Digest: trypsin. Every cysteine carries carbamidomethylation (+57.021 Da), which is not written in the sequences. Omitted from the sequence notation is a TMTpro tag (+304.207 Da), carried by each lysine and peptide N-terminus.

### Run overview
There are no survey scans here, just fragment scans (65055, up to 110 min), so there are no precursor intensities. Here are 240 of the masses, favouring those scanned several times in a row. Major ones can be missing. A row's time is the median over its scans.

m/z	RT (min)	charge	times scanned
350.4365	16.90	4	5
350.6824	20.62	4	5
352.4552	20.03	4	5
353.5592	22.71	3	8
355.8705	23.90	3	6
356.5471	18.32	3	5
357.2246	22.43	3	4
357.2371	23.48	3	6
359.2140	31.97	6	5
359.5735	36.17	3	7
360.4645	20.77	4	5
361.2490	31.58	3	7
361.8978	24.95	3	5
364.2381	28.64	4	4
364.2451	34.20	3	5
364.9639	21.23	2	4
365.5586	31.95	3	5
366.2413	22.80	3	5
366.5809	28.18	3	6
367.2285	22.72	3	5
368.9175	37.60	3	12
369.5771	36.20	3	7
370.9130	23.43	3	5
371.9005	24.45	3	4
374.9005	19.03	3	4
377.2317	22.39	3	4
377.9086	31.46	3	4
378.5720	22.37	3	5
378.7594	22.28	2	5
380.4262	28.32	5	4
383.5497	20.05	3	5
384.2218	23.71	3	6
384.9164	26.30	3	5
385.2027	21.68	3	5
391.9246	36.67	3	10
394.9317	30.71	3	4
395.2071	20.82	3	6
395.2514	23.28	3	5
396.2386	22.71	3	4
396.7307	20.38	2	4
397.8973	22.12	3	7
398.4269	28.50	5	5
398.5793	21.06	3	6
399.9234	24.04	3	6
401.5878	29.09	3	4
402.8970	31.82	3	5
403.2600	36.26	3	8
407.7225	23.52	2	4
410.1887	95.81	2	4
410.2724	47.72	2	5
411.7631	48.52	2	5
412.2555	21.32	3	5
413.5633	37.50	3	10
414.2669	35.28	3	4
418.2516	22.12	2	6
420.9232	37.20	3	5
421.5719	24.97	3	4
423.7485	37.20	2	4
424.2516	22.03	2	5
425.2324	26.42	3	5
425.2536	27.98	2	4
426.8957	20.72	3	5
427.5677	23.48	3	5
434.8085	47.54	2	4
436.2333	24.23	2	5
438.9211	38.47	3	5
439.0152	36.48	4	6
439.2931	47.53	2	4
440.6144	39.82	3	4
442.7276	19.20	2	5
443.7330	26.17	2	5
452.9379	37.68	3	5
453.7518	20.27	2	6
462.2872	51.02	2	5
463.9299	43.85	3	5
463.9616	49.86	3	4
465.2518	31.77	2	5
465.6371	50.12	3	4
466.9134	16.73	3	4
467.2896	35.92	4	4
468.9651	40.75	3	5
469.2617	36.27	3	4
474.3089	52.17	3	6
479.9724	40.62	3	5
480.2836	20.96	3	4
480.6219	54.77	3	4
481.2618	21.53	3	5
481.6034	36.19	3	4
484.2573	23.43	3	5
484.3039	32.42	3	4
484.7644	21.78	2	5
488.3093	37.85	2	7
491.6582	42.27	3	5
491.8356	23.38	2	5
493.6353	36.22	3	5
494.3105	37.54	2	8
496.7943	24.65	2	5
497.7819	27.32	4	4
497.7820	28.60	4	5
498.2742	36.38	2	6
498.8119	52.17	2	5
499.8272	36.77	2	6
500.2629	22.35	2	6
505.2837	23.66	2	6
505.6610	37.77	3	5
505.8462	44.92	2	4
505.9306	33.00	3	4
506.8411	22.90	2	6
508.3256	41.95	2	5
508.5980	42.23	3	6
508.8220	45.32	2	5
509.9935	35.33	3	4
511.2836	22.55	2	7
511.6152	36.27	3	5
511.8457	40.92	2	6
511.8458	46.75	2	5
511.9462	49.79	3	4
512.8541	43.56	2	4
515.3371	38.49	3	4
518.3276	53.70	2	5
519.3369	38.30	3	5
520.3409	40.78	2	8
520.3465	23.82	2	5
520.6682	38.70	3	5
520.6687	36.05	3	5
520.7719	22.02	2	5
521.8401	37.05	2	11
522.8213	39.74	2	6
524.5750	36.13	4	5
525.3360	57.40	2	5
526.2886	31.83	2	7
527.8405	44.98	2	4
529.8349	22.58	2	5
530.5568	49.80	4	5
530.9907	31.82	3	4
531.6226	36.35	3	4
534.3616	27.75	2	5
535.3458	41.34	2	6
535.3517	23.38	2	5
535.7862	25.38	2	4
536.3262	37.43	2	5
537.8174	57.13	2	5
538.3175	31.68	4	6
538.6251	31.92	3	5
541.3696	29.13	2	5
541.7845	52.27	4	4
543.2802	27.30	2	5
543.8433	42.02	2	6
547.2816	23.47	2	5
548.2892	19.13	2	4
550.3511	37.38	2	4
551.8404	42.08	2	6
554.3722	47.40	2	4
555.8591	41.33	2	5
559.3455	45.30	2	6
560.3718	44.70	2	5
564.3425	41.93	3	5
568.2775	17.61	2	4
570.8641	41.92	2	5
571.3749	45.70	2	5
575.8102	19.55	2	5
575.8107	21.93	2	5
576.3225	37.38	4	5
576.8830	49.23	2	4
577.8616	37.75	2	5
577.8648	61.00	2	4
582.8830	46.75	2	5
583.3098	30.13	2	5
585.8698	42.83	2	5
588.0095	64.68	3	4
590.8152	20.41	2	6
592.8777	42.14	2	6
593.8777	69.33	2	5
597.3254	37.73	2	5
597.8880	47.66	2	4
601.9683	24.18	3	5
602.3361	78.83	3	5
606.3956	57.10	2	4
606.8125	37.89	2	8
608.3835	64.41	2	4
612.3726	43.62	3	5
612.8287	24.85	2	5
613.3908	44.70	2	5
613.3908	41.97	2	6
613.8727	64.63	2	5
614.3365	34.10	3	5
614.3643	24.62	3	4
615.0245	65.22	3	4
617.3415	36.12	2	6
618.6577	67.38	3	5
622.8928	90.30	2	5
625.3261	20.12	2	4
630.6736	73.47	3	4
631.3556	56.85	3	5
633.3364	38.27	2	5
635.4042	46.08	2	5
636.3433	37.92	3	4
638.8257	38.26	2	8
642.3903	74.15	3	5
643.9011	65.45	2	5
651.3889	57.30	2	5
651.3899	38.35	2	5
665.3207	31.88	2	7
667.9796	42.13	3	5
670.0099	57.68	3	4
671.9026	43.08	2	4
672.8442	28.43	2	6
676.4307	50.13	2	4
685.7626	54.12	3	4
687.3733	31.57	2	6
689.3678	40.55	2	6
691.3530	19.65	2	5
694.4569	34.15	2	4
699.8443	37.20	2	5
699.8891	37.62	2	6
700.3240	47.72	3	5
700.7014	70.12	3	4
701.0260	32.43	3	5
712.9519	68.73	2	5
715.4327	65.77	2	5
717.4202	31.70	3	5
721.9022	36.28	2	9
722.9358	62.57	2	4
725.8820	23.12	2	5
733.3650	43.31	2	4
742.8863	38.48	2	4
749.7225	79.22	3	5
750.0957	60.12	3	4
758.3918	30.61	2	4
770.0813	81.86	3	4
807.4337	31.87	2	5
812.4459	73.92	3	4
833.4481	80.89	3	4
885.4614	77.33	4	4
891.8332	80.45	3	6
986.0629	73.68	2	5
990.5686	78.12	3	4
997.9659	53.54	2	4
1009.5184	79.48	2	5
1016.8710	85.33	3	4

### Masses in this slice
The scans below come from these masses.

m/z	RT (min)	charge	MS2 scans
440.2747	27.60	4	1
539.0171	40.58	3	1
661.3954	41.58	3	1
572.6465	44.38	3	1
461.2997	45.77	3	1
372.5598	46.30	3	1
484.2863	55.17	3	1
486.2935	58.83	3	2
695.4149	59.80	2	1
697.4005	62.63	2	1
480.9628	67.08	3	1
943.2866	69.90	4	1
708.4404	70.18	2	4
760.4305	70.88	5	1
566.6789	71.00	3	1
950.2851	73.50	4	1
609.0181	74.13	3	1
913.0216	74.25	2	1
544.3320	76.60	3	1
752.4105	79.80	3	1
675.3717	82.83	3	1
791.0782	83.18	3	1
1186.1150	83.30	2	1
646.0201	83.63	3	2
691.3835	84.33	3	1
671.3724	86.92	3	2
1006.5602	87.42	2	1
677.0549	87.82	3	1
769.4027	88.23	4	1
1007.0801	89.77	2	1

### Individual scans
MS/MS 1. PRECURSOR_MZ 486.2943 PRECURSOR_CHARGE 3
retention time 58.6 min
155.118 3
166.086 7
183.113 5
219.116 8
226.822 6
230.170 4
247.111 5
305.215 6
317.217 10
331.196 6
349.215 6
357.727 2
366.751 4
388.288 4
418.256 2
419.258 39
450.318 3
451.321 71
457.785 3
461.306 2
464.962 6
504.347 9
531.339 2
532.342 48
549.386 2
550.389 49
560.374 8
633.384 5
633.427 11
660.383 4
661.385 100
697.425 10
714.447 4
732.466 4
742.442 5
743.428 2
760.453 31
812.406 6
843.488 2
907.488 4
Best hit: NLEVM(+15.99)VK, firm
Peaks accounted for: 661.385 b3, 451.321 y1, 550.389 y2, 532.342 b2, 419.258 b1, 760.453 b4, 633.427 y3-CH4SO, 697.425 y3, 317.217 y3-CH4SO^2+, 504.347 a2, 219.116 internal-VM(+15.99)-CO, 349.215 y3^2+, 305.215 tag ion, 464.962 p-CH4SO^3+, 633.384 a3, 742.442 b4-H2O, 247.111 internal-VM(+15.99), 907.488 b5, 843.488 b5-CH4SO, 743.428 b4-NH3

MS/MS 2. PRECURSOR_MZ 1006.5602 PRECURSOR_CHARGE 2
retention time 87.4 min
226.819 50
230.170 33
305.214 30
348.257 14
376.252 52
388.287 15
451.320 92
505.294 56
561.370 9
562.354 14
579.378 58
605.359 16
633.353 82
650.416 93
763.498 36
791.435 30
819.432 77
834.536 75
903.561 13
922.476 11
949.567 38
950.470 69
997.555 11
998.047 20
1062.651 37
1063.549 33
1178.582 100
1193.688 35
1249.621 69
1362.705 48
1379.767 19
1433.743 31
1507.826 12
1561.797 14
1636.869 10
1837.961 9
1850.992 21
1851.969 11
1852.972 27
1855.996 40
Best hit: AEQWMLDALAQK, fair; alternatively AEQWMIDALAQK, speculative
The sequence fits with Ile and with Leu.
Peaks accounted for (top candidate): 1178.582 b7, 650.416 y3, 451.320 y1, 633.353 b3, 819.432 b4, 834.536 y5, 1249.621 b8, 950.470 b5, 579.378 y2, 505.294 b2, 376.252 b1, 1362.705 b9, 949.567 y6, 1062.651 y7, 763.498 y4, 1193.688 y8, 1063.549 b6, 1433.743 b10, 791.435 a4, 305.214 tag ion, 998.047 p-NH3^2+, 1379.767 y9, 605.359 a3, 348.257 a1, 1561.797 b11, 562.354 y2-NH3, 1507.826 y10, 922.476 a5, 997.555 p-H2O^2+, 1636.869 y11, 561.370 y2-H2O

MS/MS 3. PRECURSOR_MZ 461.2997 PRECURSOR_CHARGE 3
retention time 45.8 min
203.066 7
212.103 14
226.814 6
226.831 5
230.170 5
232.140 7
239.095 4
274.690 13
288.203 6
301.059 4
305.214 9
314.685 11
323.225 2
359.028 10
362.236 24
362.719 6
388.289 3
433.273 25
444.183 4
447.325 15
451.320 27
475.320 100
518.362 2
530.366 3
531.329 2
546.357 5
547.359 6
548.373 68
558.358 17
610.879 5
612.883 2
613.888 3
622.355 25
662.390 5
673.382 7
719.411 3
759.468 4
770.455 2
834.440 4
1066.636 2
Best hit: none found

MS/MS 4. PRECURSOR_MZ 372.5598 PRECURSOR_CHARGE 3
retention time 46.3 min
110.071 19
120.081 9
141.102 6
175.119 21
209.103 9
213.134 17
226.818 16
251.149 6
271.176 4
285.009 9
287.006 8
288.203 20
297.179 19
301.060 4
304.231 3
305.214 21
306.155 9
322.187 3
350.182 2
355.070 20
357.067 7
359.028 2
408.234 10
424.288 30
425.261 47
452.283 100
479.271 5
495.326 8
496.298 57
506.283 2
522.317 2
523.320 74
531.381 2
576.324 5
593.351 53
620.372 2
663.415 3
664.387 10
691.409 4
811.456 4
Best hit: FAPAHLR, firm
Peaks accounted for: 452.283 b1, 523.320 b2, 496.298 y4, 593.351 y5, 425.261 y3, 424.288 a1, 175.119 y1, 305.214 tag ion, 288.203 y2, 297.179 y5^2+, 110.071 imm(H), 213.134 y3^2+, 664.387 y6, 408.234 y3-NH3, 120.081 imm(F), 209.103 internal-AH, 306.155 internal-PAH, 495.326 a2, 251.149 internal-HL, 576.324 y5-NH3, 479.271 y4-NH3, 271.176 y2-NH3, 691.409 b4, 663.415 a4, 322.187 internal-AHL, 620.372 b3

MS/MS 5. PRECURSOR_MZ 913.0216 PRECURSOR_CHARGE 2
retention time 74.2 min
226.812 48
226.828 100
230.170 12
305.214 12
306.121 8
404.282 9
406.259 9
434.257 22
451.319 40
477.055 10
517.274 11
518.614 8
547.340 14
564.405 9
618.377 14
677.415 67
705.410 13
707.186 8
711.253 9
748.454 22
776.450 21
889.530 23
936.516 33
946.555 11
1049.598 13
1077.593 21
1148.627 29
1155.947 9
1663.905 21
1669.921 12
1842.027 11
Best hit: ELASALGMAPEK, firm
Peaks accounted for: 677.415 y3, 451.319 y1, 936.516 y6, 1148.627 b9, 889.530 b6, 434.257 b1, 748.454 y4, 1077.593 b8, 776.450 b5, 547.340 b2, 618.377 b3, 705.410 b4, 1049.598 y7, 305.214 tag ion, 946.555 b7, 406.259 a1

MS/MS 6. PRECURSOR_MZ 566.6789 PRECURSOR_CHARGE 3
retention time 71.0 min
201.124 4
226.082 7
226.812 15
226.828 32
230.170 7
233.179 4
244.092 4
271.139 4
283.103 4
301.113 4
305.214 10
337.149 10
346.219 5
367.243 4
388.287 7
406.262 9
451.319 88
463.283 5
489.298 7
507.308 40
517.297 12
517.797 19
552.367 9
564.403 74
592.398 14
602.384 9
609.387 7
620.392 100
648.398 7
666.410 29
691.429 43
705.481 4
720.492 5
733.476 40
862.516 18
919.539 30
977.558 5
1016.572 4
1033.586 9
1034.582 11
Best hit: TTLAIDIGGTK, firm
Peaks accounted for: 620.392 b3, 451.319 y1, 691.429 b4, 507.308 b2, 919.539 b6, 666.410 y4, 592.398 a3, 305.214 tag ion, 602.384 b3-H2O, 406.262 b1, 552.367 y2, 609.387 y3, 648.398 y4-H2O, 489.298 b2-H2O

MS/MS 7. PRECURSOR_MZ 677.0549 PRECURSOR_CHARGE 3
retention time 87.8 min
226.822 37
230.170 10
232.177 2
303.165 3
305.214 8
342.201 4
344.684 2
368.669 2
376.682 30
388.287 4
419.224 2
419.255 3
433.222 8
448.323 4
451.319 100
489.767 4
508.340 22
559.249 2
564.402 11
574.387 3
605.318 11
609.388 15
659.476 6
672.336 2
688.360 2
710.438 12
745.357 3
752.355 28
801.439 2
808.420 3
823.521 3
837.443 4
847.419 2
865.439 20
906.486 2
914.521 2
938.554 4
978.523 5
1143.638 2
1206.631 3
Best hit: NADM(+15.99)LLLDLTTGK, firm
Peaks accounted for: 451.319 y1, 752.355 b4, 508.340 y2, 865.439 b5, 609.388 y3, 710.438 y4, 605.318 b3, 305.214 tag ion, 978.523 b6, 837.443 a5, 342.201 internal-LLD, 938.554 y6, 1206.631 b8, 823.521 y5, 419.255 b1, 801.439 b5-CH4SO, 914.521 b6-CH4SO, 688.360 b4-CH4SO

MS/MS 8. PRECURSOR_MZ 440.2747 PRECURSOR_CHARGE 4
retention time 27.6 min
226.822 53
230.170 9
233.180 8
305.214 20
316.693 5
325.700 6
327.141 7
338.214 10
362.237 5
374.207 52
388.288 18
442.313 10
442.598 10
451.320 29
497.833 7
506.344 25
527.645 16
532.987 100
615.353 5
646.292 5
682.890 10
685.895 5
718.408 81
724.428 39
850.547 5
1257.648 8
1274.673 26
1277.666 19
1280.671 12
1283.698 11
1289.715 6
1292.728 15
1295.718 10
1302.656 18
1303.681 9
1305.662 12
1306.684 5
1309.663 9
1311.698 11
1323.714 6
Best hit: GRNDQKK, good
Peaks accounted for: 374.207 b4^2+, 451.320 y1, 506.344 y3^2+, 305.214 tag ion, 442.313 y2^2+, 497.833 y3-NH3^2+, 362.237 b1, 316.693 b3^2+, 615.353 b3-NH3

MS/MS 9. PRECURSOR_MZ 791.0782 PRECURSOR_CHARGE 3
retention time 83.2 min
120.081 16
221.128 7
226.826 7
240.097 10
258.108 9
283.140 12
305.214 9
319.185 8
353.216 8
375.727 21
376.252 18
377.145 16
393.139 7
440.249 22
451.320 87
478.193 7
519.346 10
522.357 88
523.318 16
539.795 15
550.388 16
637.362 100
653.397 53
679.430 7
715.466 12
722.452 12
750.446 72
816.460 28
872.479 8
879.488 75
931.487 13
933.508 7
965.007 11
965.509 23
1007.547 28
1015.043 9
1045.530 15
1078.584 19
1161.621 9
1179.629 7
Best hit: AFNIEQATFNDYMAK, firm
Peaks accounted for: 637.362 b3, 522.357 y2, 451.320 y1, 879.488 b5, 750.446 b4, 653.397 y3, 816.460 y4, 1007.547 b6, 1078.584 b7, 376.252 b1, 377.145 internal-FND, 523.318 b2, 120.081 imm(F), 1045.530 y6, 931.487 y5, 722.452 a4, 240.097 internal-EQ-H2O, 1161.621 b8-H2O, 305.214 tag ion, 258.108 internal-EQ, 1179.629 b8, 478.193 internal-TFND, 393.139 internal-NDY

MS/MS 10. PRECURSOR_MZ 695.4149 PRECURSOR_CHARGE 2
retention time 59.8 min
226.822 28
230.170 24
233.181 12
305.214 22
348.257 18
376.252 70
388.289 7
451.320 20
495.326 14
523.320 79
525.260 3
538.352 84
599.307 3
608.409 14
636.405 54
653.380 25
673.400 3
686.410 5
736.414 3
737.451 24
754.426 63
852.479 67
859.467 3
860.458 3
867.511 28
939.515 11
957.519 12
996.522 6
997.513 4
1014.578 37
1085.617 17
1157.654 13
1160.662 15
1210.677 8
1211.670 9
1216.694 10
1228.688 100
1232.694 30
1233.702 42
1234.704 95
Best hit: AFITDSK, firm
Peaks accounted for: 538.352 y2, 523.320 b2, 376.252 b1, 852.479 b5, 754.426 y4, 636.405 b3, 1014.578 y6, 867.511 y5, 653.380 y3, 737.451 b4, 305.214 tag ion, 451.320 y1, 348.257 a1, 608.409 a3, 495.326 a2, 939.515 b6, 686.410 p-H2O^2+, 736.414 y4-H2O

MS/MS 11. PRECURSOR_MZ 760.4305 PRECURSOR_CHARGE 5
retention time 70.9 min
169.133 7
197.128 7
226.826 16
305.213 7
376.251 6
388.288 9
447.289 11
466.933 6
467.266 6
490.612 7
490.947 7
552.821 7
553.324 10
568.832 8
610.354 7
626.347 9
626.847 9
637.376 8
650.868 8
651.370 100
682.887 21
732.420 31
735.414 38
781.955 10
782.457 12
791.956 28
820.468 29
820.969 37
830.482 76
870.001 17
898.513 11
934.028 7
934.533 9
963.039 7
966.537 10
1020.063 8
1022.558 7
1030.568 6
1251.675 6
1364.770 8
Best hit: AAYS(+27.99)SGKPAIGVGAGNTPVVIDETADIKR, tentative; alternatively AAYSS(+27.99)GKPAIGVGAGNTPVVIDETADIKR, tentative
These differ only in where the modification sits.
Peaks accounted for (top candidate): 651.370 b7^2+, 830.482 y12^2+, 735.414 b9^2+, 820.969 b11^2+ 13C, 732.420 y10^2+, 820.468 b11^2+, 791.956 b10^2+, 682.887 y9^2+, 870.001 b12^2+, 782.457 y11^2+ 13C, 898.513 b13^2+, 447.289 b2, 966.537 y15^2+, 781.955 y11^2+, 626.847 y8^2+ 13C, 934.533 b14^2+ 13C, 626.347 y8^2+, 568.832 y7^2+, 1364.770 y9, 169.133 internal-PV-CO, 305.213 tag ion, 197.128 internal-PV, 610.354 b3, 934.028 b14^2+, 376.251 b1, 1251.675 y8, 1030.568 y17^2+

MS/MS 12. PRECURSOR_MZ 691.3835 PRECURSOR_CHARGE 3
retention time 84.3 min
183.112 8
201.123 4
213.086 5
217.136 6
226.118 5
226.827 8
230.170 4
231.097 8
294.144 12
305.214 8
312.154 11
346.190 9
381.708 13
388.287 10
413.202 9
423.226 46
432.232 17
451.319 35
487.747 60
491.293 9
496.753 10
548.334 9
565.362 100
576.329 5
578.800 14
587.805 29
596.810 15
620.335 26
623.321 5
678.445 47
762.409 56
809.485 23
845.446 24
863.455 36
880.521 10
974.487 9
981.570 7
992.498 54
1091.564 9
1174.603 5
Best hit: WEAATEVTAMINK, firm
Peaks accounted for: 565.362 y2, 762.409 b4, 992.498 b6, 678.445 y3, 863.455 b5, 451.319 y1, 620.335 b2, 845.446 b5-H2O, 809.485 y4, 880.521 y5, 548.334 y2-NH3, 491.293 b1, 974.487 b6-H2O, 1091.564 b7, 305.214 tag ion, 183.112 internal-VT-H2O, 231.097 internal-TE, 981.570 y6, 213.086 internal-TE-H2O, 1174.603 b8-H2O, 201.123 internal-VT

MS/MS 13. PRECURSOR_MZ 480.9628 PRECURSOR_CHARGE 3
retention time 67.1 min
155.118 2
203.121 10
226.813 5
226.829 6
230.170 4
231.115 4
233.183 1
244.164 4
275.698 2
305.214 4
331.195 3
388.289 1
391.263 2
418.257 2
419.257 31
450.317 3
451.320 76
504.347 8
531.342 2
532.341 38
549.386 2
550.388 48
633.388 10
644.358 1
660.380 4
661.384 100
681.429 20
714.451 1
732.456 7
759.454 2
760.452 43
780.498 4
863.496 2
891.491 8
Relative to scan 1, the neutral mass is about 15.99 Da lighter. The peaks in common include scan 1's b1, b2, b3, b4, y1 and y2. Moved by the same mass: that scan's b5 to 891.491, y3 to 681.429.
Best hit: NLEVMVK, firm
Peaks accounted for: 661.384 b3, 451.320 y1, 550.388 y2, 760.452 b4, 532.341 b2, 419.257 b1, 681.429 y3, 203.121 internal-VM-CO, 633.388 a3, 504.347 a2, 891.491 b5, 732.456 a4, 780.498 y4, 305.214 tag ion, 231.115 internal-VM, 391.263 a1, 275.698 y2^2+, 863.496 a5, 644.358 b3-NH3

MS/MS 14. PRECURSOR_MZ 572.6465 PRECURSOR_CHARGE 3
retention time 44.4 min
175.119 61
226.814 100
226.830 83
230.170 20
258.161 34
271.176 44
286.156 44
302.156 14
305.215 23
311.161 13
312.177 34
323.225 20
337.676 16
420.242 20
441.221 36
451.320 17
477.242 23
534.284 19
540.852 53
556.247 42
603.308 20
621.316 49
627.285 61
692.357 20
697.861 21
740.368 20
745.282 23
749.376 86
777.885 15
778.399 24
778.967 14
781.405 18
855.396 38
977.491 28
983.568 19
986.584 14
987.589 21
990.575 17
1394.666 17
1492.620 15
Best hit: unidentified

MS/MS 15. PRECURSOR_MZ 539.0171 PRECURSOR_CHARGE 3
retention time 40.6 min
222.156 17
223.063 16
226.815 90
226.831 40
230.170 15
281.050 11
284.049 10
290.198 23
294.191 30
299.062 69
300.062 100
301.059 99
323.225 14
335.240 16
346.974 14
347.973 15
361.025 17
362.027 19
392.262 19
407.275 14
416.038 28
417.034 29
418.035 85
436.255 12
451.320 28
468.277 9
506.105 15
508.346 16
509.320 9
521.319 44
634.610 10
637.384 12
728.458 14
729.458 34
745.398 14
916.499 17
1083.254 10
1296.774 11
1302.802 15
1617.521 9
Best hit: no confident match

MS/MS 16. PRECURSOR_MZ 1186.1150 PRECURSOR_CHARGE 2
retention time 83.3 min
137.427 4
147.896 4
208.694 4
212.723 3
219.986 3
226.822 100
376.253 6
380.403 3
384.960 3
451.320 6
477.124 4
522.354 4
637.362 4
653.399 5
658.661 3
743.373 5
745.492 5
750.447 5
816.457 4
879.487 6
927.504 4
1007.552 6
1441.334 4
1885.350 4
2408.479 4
The same neutral mass as scan 9, in a different charge state and at about the same time. The peaks in common include scan 9's b3, b4, b5, b6, y1, y2, y3 and y4.
Best hit: AFNIEQATFNDYMAK, firm
Peaks accounted for: 1007.552 b6, 879.487 b5, 376.253 b1, 451.320 y1, 750.447 b4, 653.399 y3, 637.362 b3, 522.354 y2, 816.457 y4

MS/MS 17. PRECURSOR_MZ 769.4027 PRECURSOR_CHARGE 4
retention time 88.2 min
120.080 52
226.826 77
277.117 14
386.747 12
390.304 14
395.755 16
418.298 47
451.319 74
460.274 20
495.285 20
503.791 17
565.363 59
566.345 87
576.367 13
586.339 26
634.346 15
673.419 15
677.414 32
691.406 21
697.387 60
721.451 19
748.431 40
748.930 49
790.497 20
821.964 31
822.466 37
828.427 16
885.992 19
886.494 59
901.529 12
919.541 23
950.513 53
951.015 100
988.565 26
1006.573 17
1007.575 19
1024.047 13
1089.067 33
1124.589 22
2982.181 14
Best hit: LPSALDNRPLNFQEFEAMMDK, firm
Peaks accounted for: 951.015 b14^2+ 13C, 566.345 y2, 451.319 y1, 697.387 y3, 950.513 b14^2+, 120.080 imm(F), 748.930 b11^2+ 13C, 418.298 b1, 748.431 b11^2+, 822.466 b12^2+ 13C, 821.964 b12^2+, 586.339 b8^2+, 691.406 b10^2+, 885.992 b13^2+, 828.427 y4, 673.419 b4, 277.117 internal-EF, 390.304 a1, 1024.047 b15^2+, 901.529 b6
Further peaks fit a co-eluting peptide: LSATLESMFADDGVNK, 3+, precursor 769.41. Ions: 565.363 y2, 576.367 b3, 677.414 b4, 721.451 y4, 790.497 b5, 919.541 b6, 1006.573 b7

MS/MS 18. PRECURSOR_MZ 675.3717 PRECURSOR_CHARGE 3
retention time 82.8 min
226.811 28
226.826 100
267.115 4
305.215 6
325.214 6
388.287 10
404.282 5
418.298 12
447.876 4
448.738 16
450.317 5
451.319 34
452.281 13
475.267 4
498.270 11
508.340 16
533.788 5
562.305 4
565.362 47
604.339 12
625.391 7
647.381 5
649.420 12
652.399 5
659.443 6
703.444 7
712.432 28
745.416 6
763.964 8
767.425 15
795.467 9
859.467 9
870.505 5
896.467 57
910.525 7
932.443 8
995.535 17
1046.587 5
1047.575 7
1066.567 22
Best hit: FISDEVAVM(+15.99)FGGK, firm
Peaks accounted for: 896.467 b5, 565.362 b2, 451.319 y1, 712.432 y4, 1066.567 b7, 995.535 b6, 508.340 y2, 767.425 b4, 452.281 b1, 795.467 y5-CH4SO, 859.467 y5, 305.215 tag ion, 652.399 b3

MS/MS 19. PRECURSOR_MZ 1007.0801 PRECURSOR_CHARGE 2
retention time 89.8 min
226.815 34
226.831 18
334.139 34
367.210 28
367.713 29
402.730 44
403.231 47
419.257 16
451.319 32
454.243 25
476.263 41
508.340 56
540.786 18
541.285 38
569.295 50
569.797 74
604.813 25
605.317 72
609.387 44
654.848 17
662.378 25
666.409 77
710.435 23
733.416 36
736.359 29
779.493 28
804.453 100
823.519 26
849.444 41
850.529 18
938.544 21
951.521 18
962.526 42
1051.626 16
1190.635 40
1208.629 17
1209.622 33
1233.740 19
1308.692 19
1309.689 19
Compared with scan 7, the neutral mass is about 16.00 Da lighter. Shared peaks include that scan's b1, b3, y1, y2, y3, y4, y5 and y6. Shifted by that mass: that scan's b4 to 736.359, b5 to 849.444, b6 to 962.526, b8 to 1190.635.
Best hit: NADMLLLDLTTGK, firm
Peaks accounted for: 605.317 b3, 508.340 y2, 609.387 y3, 962.526 b6, 849.444 b5, 1190.635 b8, 451.319 y1, 736.359 b4, 823.519 y5, 710.435 y4, 938.544 y6, 419.257 b1, 1051.626 y7
Further peaks fit a co-eluting peptide: TQGAAAFEGAVIAYEPVWAIGTGK, 3+, precursor 1005.89. Ions: 662.378 b4, 666.409 y4, 733.416 b5, 779.493 y5, 804.453 b6, 850.529 y6, 951.521 b7

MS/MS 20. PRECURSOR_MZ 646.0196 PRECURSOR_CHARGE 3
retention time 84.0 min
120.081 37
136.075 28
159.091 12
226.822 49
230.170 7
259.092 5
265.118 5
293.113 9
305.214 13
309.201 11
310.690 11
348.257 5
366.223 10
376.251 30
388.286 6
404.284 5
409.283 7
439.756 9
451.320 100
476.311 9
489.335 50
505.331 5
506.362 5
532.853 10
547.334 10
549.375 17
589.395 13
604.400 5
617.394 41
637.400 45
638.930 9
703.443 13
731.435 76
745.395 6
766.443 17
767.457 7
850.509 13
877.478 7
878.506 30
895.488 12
Best hit: ALQNFYEEWK, firm
Peaks accounted for: 451.320 y1, 731.435 b4, 489.335 b2, 637.400 y2, 617.394 b3, 120.081 imm(F), 878.506 b5, 376.251 b1, 136.075 imm(Y), 766.443 y3, 589.395 a3, 850.509 a5, 305.214 tag ion, 703.443 a4, 895.488 y4, 159.091 imm(W), 310.690 y2-NH3^2+, 293.113 internal-YE, 877.478 y4-H2O, 259.092 internal-EE, 265.118 internal-YE-CO, 348.257 a1

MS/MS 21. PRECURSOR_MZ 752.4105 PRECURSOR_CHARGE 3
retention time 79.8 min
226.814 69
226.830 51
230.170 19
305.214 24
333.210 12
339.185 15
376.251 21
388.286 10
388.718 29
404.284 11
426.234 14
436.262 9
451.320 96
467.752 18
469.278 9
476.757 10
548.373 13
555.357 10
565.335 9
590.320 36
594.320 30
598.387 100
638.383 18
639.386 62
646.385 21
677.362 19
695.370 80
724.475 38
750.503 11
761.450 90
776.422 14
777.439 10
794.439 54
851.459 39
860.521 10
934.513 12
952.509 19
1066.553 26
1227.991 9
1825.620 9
Best hit: ASMTVGTNLDTVYFK, firm
Peaks accounted for: 598.387 y2, 451.320 y1, 761.450 y3, 695.370 b4, 794.439 b5, 851.459 b6, 594.320 b3, 1066.553 b8, 305.214 tag ion, 376.251 b1, 952.509 b7, 677.362 b4-H2O, 776.422 b5-H2O, 860.521 y4

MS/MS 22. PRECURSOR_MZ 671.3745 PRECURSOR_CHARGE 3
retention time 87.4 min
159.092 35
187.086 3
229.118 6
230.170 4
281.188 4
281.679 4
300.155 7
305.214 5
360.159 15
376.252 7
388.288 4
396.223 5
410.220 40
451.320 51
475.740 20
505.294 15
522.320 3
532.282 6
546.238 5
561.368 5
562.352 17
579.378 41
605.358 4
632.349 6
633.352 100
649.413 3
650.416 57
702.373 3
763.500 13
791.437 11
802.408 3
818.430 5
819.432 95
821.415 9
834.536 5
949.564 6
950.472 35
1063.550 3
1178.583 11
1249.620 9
Best hit: AEQWMLDALAQK, fair; alternatively AEQWMIDALAQK, speculative
The sequence fits with Ile and with Leu.
Peaks accounted for (top candidate): 633.352 b3, 819.432 b4, 650.416 y3, 451.320 y1, 579.378 y2, 159.092 imm(W), 950.472 b5, 562.352 y2-NH3, 360.159 internal-MLD, 505.294 b2, 763.500 y4, 791.437 a4, 1178.583 b7, 1249.620 b8, 376.252 b1, 300.155 internal-LDA, 229.118 internal-LD, 949.564 y6, 561.368 y2-H2O, 546.238 internal-WMLD, 305.214 tag ion, 834.536 y5, 605.358 a3, 281.679 y2-NH3^2+, 1063.550 b6, 802.408 b4-NH3

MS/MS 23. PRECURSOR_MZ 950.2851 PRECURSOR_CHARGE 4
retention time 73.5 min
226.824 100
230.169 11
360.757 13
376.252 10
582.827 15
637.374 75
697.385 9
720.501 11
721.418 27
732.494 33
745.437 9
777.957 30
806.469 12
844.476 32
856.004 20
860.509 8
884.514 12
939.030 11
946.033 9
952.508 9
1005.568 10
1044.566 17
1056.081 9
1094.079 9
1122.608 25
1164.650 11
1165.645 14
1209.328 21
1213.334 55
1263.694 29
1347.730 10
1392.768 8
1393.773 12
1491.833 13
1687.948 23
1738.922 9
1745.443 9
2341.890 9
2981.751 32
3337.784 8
Best hit: AAYSSGKPAIGVGAGNTPVVIDET(+27.99)ADIKR, good
Peaks accounted for: 637.374 b7^2+, 844.476 y12^2+, 777.957 b10^2+, 721.418 b9^2+, 1122.608 y19^2+, 1687.948 y12, 856.004 b12^2+, 1044.566 y17^2+, 582.827 y7^2+, 1165.645 y7 13C, 1491.833 y10, 360.757 y3^2+, 806.469 b11^2+, 884.514 b13^2+, 1393.773 y9 13C, 720.501 y3, 1164.650 y7, 1005.568 b16^2+, 376.252 b1, 697.385 b4, 946.033 p-NH3^4+, 1056.081 b17^2+, 1392.768 y9

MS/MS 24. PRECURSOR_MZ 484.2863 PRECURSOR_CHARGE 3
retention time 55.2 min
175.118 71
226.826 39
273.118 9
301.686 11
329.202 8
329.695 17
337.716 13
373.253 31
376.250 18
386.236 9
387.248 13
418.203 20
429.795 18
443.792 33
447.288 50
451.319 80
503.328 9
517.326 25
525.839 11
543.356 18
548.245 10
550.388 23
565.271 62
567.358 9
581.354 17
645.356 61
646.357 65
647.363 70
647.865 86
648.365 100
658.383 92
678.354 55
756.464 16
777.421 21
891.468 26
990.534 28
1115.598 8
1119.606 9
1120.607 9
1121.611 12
Best hit: RVNVLFQDR, firm
Peaks accounted for: 175.118 y1, 565.271 y4, 678.354 y5, 443.792 b5^2+, 990.534 y8, 891.468 y7, 517.326 b6^2+, 777.421 y6, 418.203 y3, 543.356 b2-NH3, 581.354 b7^2+, 756.464 b4-NH3, 337.716 b3^2+, 387.248 b4^2+, 548.245 y4-NH3, 273.118 y2-NH3, 329.202 b3-NH3^2+

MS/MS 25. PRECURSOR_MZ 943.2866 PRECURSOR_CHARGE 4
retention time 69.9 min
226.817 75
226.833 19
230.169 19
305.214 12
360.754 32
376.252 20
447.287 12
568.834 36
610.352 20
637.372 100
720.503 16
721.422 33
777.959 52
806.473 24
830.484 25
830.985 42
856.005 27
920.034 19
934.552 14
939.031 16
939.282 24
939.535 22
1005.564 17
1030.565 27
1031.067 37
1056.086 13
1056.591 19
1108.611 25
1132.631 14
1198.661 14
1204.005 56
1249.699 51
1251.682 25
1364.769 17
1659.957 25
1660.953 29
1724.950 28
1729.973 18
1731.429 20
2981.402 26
Compared with scan 23, the neutral mass is about 27.99 Da lighter. The peaks in common include that scan's b9^2+, b10^2+, b11^2+, b12^2+, b16^2+, b17^2+, y3 and y3^2+. Shifted by that mass, divided by the ion's charge: that scan's y7^2+ to 568.834, y9 to 1364.769, y12 to 1659.957, y12^2+ to 830.484, y17^2+ to 1030.565.
Best hit: AAYSSGKPAIGVGAGNTPVVIDETADIKR, firm
Peaks accounted for: 637.372 b7^2+, 777.959 b10^2+, 830.985 y12^2+ 13C, 1031.067 y17^2+ 13C, 568.834 y7^2+, 721.422 b9^2+, 360.754 y3^2+, 1660.953 y12 13C, 856.005 b12^2+, 1030.565 y17^2+, 1251.682 y8, 830.484 y12^2+, 1108.611 y19^2+, 1659.957 y12, 806.473 b11^2+, 939.282 p-NH3^4+ 13C, 939.535 b15-H2O^2+, 376.252 b1, 610.352 b3, 1056.591 b17^2+ 13C, 920.034 b14^2+, 1364.769 y9, 1005.564 b16^2+, 720.503 y3, 939.031 p-NH3^4+, 1056.086 b17^2+, 447.287 b2, 305.214 tag ion

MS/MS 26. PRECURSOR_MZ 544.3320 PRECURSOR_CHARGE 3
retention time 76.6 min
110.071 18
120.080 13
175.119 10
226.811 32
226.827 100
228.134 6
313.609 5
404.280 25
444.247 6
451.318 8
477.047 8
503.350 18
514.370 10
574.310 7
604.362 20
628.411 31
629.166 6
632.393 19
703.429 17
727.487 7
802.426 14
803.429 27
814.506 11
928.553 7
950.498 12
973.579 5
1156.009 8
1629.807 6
Best hit: VVEANSVNLILR, firm
Peaks accounted for: 628.411 y5, 404.280 b1, 632.393 b3, 503.350 b2, 703.429 b4, 814.506 y7, 175.119 y1, 514.370 y4, 928.553 y8, 727.487 y6

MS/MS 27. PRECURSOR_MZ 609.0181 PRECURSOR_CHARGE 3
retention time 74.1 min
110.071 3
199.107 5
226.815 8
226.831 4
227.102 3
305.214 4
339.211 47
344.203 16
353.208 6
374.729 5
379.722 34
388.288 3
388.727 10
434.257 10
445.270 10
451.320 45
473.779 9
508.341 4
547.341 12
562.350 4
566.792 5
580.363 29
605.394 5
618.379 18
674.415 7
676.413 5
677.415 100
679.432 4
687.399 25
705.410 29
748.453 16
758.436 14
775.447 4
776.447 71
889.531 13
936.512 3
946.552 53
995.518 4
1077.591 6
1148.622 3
Same neutral mass as scan 5, in a different charge state and at about the same time. The peaks in common include scan 5's b6, b7, b8, b9, y1, y3, y4 and y6.
Best hit: ELASALGMAPEK, firm
Peaks accounted for: 677.415 y3, 776.447 b5, 946.552 b7, 339.211 y3^2+, 451.320 y1, 580.363 y2, 705.410 b4, 687.399 b4-H2O, 618.379 b3, 748.453 y4, 758.436 b5-H2O, 889.531 b6, 547.341 b2, 434.257 b1, 1077.591 b8, 374.729 y4^2+, 199.107 internal-PE-CO, 562.350 y2-H2O, 305.214 tag ion, 936.512 y6, 227.102 internal-PE, 1148.622 b9

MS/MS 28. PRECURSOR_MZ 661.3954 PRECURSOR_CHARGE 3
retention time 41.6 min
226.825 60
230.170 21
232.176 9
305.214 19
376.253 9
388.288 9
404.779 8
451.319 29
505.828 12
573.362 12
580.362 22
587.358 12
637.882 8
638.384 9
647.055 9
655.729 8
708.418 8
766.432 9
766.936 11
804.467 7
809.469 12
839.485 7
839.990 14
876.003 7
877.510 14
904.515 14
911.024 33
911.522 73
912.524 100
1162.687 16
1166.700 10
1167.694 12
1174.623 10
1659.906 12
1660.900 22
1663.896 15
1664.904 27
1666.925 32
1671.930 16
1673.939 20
Best hit: AKTTYTQEK, firm
Peaks accounted for: 451.319 y1, 580.362 y2, 305.214 tag ion, 505.828 b4^2+, 587.358 b5^2+, 809.469 y4, 766.936 b8^2+ 13C, 1174.623 y7, 766.432 b8^2+, 376.253 b1, 638.384 b6^2+ 13C, 708.418 y3, 637.882 b6^2+, 404.779 b2^2+

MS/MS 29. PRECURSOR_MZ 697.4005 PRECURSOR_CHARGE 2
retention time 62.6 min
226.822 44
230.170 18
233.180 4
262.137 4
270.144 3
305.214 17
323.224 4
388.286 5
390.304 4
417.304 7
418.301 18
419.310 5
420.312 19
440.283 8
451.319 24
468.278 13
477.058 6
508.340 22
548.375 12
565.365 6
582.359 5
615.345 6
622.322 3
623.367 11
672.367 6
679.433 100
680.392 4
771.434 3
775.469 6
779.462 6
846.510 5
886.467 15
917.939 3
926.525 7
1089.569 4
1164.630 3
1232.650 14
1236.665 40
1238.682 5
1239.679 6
Best hit: YFGVDGK, firm
Peaks accounted for: 451.319 y1, 508.340 y2, 305.214 tag ion, 886.467 b5, 468.278 b1, 623.367 y3, 440.283 a1, 926.525 y6, 779.462 y5, 615.345 b2, 672.367 b3, 771.434 b4

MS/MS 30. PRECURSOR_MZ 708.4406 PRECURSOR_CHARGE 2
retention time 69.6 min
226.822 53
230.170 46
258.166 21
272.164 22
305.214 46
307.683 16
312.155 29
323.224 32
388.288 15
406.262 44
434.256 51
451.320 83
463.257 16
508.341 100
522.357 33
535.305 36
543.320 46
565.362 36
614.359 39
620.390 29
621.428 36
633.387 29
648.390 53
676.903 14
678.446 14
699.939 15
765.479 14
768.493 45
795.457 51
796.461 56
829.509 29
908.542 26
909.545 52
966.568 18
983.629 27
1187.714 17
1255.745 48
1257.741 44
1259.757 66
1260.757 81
Best hit: ETIFIGK, firm
Peaks accounted for: 508.341 y2, 451.320 y1, 648.390 b3, 434.256 b1, 795.457 b4, 305.214 tag ion, 768.493 y4, 406.262 a1, 621.428 y3, 535.305 b2, 620.390 a3, 908.542 b5

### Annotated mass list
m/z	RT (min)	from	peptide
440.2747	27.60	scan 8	GRNDQKK
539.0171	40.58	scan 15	not assigned
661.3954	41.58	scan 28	AKTTYTQEK
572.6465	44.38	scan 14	not assigned
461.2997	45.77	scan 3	not assigned
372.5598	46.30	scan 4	FAPAHLR
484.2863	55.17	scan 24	RVNVLFQDR
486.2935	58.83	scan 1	NLEVM(+15.99)VK
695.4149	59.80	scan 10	AFITDSK
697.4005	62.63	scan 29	YFGVDGK
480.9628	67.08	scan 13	NLEVMVK
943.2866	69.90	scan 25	AAYSSGKPAIGVGAGNTPVVIDETADIKR
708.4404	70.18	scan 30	ETIFIGK
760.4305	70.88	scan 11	AAYS(+27.99)SGKPAIGVGAGNTPVVIDETADIKR (site uncertain)
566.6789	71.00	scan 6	TTLAIDIGGTK
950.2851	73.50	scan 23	AAYSSGKPAIGVGAGNTPVVIDET(+27.99)ADIKR
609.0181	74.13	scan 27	ELASALGMAPEK
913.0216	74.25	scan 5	ELASALGMAPEK
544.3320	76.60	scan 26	VVEANSVNLILR
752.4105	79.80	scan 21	ASMTVGTNLDTVYFK
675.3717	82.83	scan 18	FISDEVAVM(+15.99)FGGK
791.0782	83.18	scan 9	AFNIEQATFNDYMAK
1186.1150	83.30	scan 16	AFNIEQATFNDYMAK
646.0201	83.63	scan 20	ALQNFYEEWK
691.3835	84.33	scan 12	WEAATEVTAMINK
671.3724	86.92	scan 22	AEQWMLDALAQK (I or L uncertain)
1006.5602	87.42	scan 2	AEQWMLDALAQK (I or L uncertain)
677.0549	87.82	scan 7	NADM(+15.99)LLLDLTTGK
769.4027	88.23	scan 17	LPSALDNRPLNFQEFEAMMDK
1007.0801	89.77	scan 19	NADMLLLDLTTGK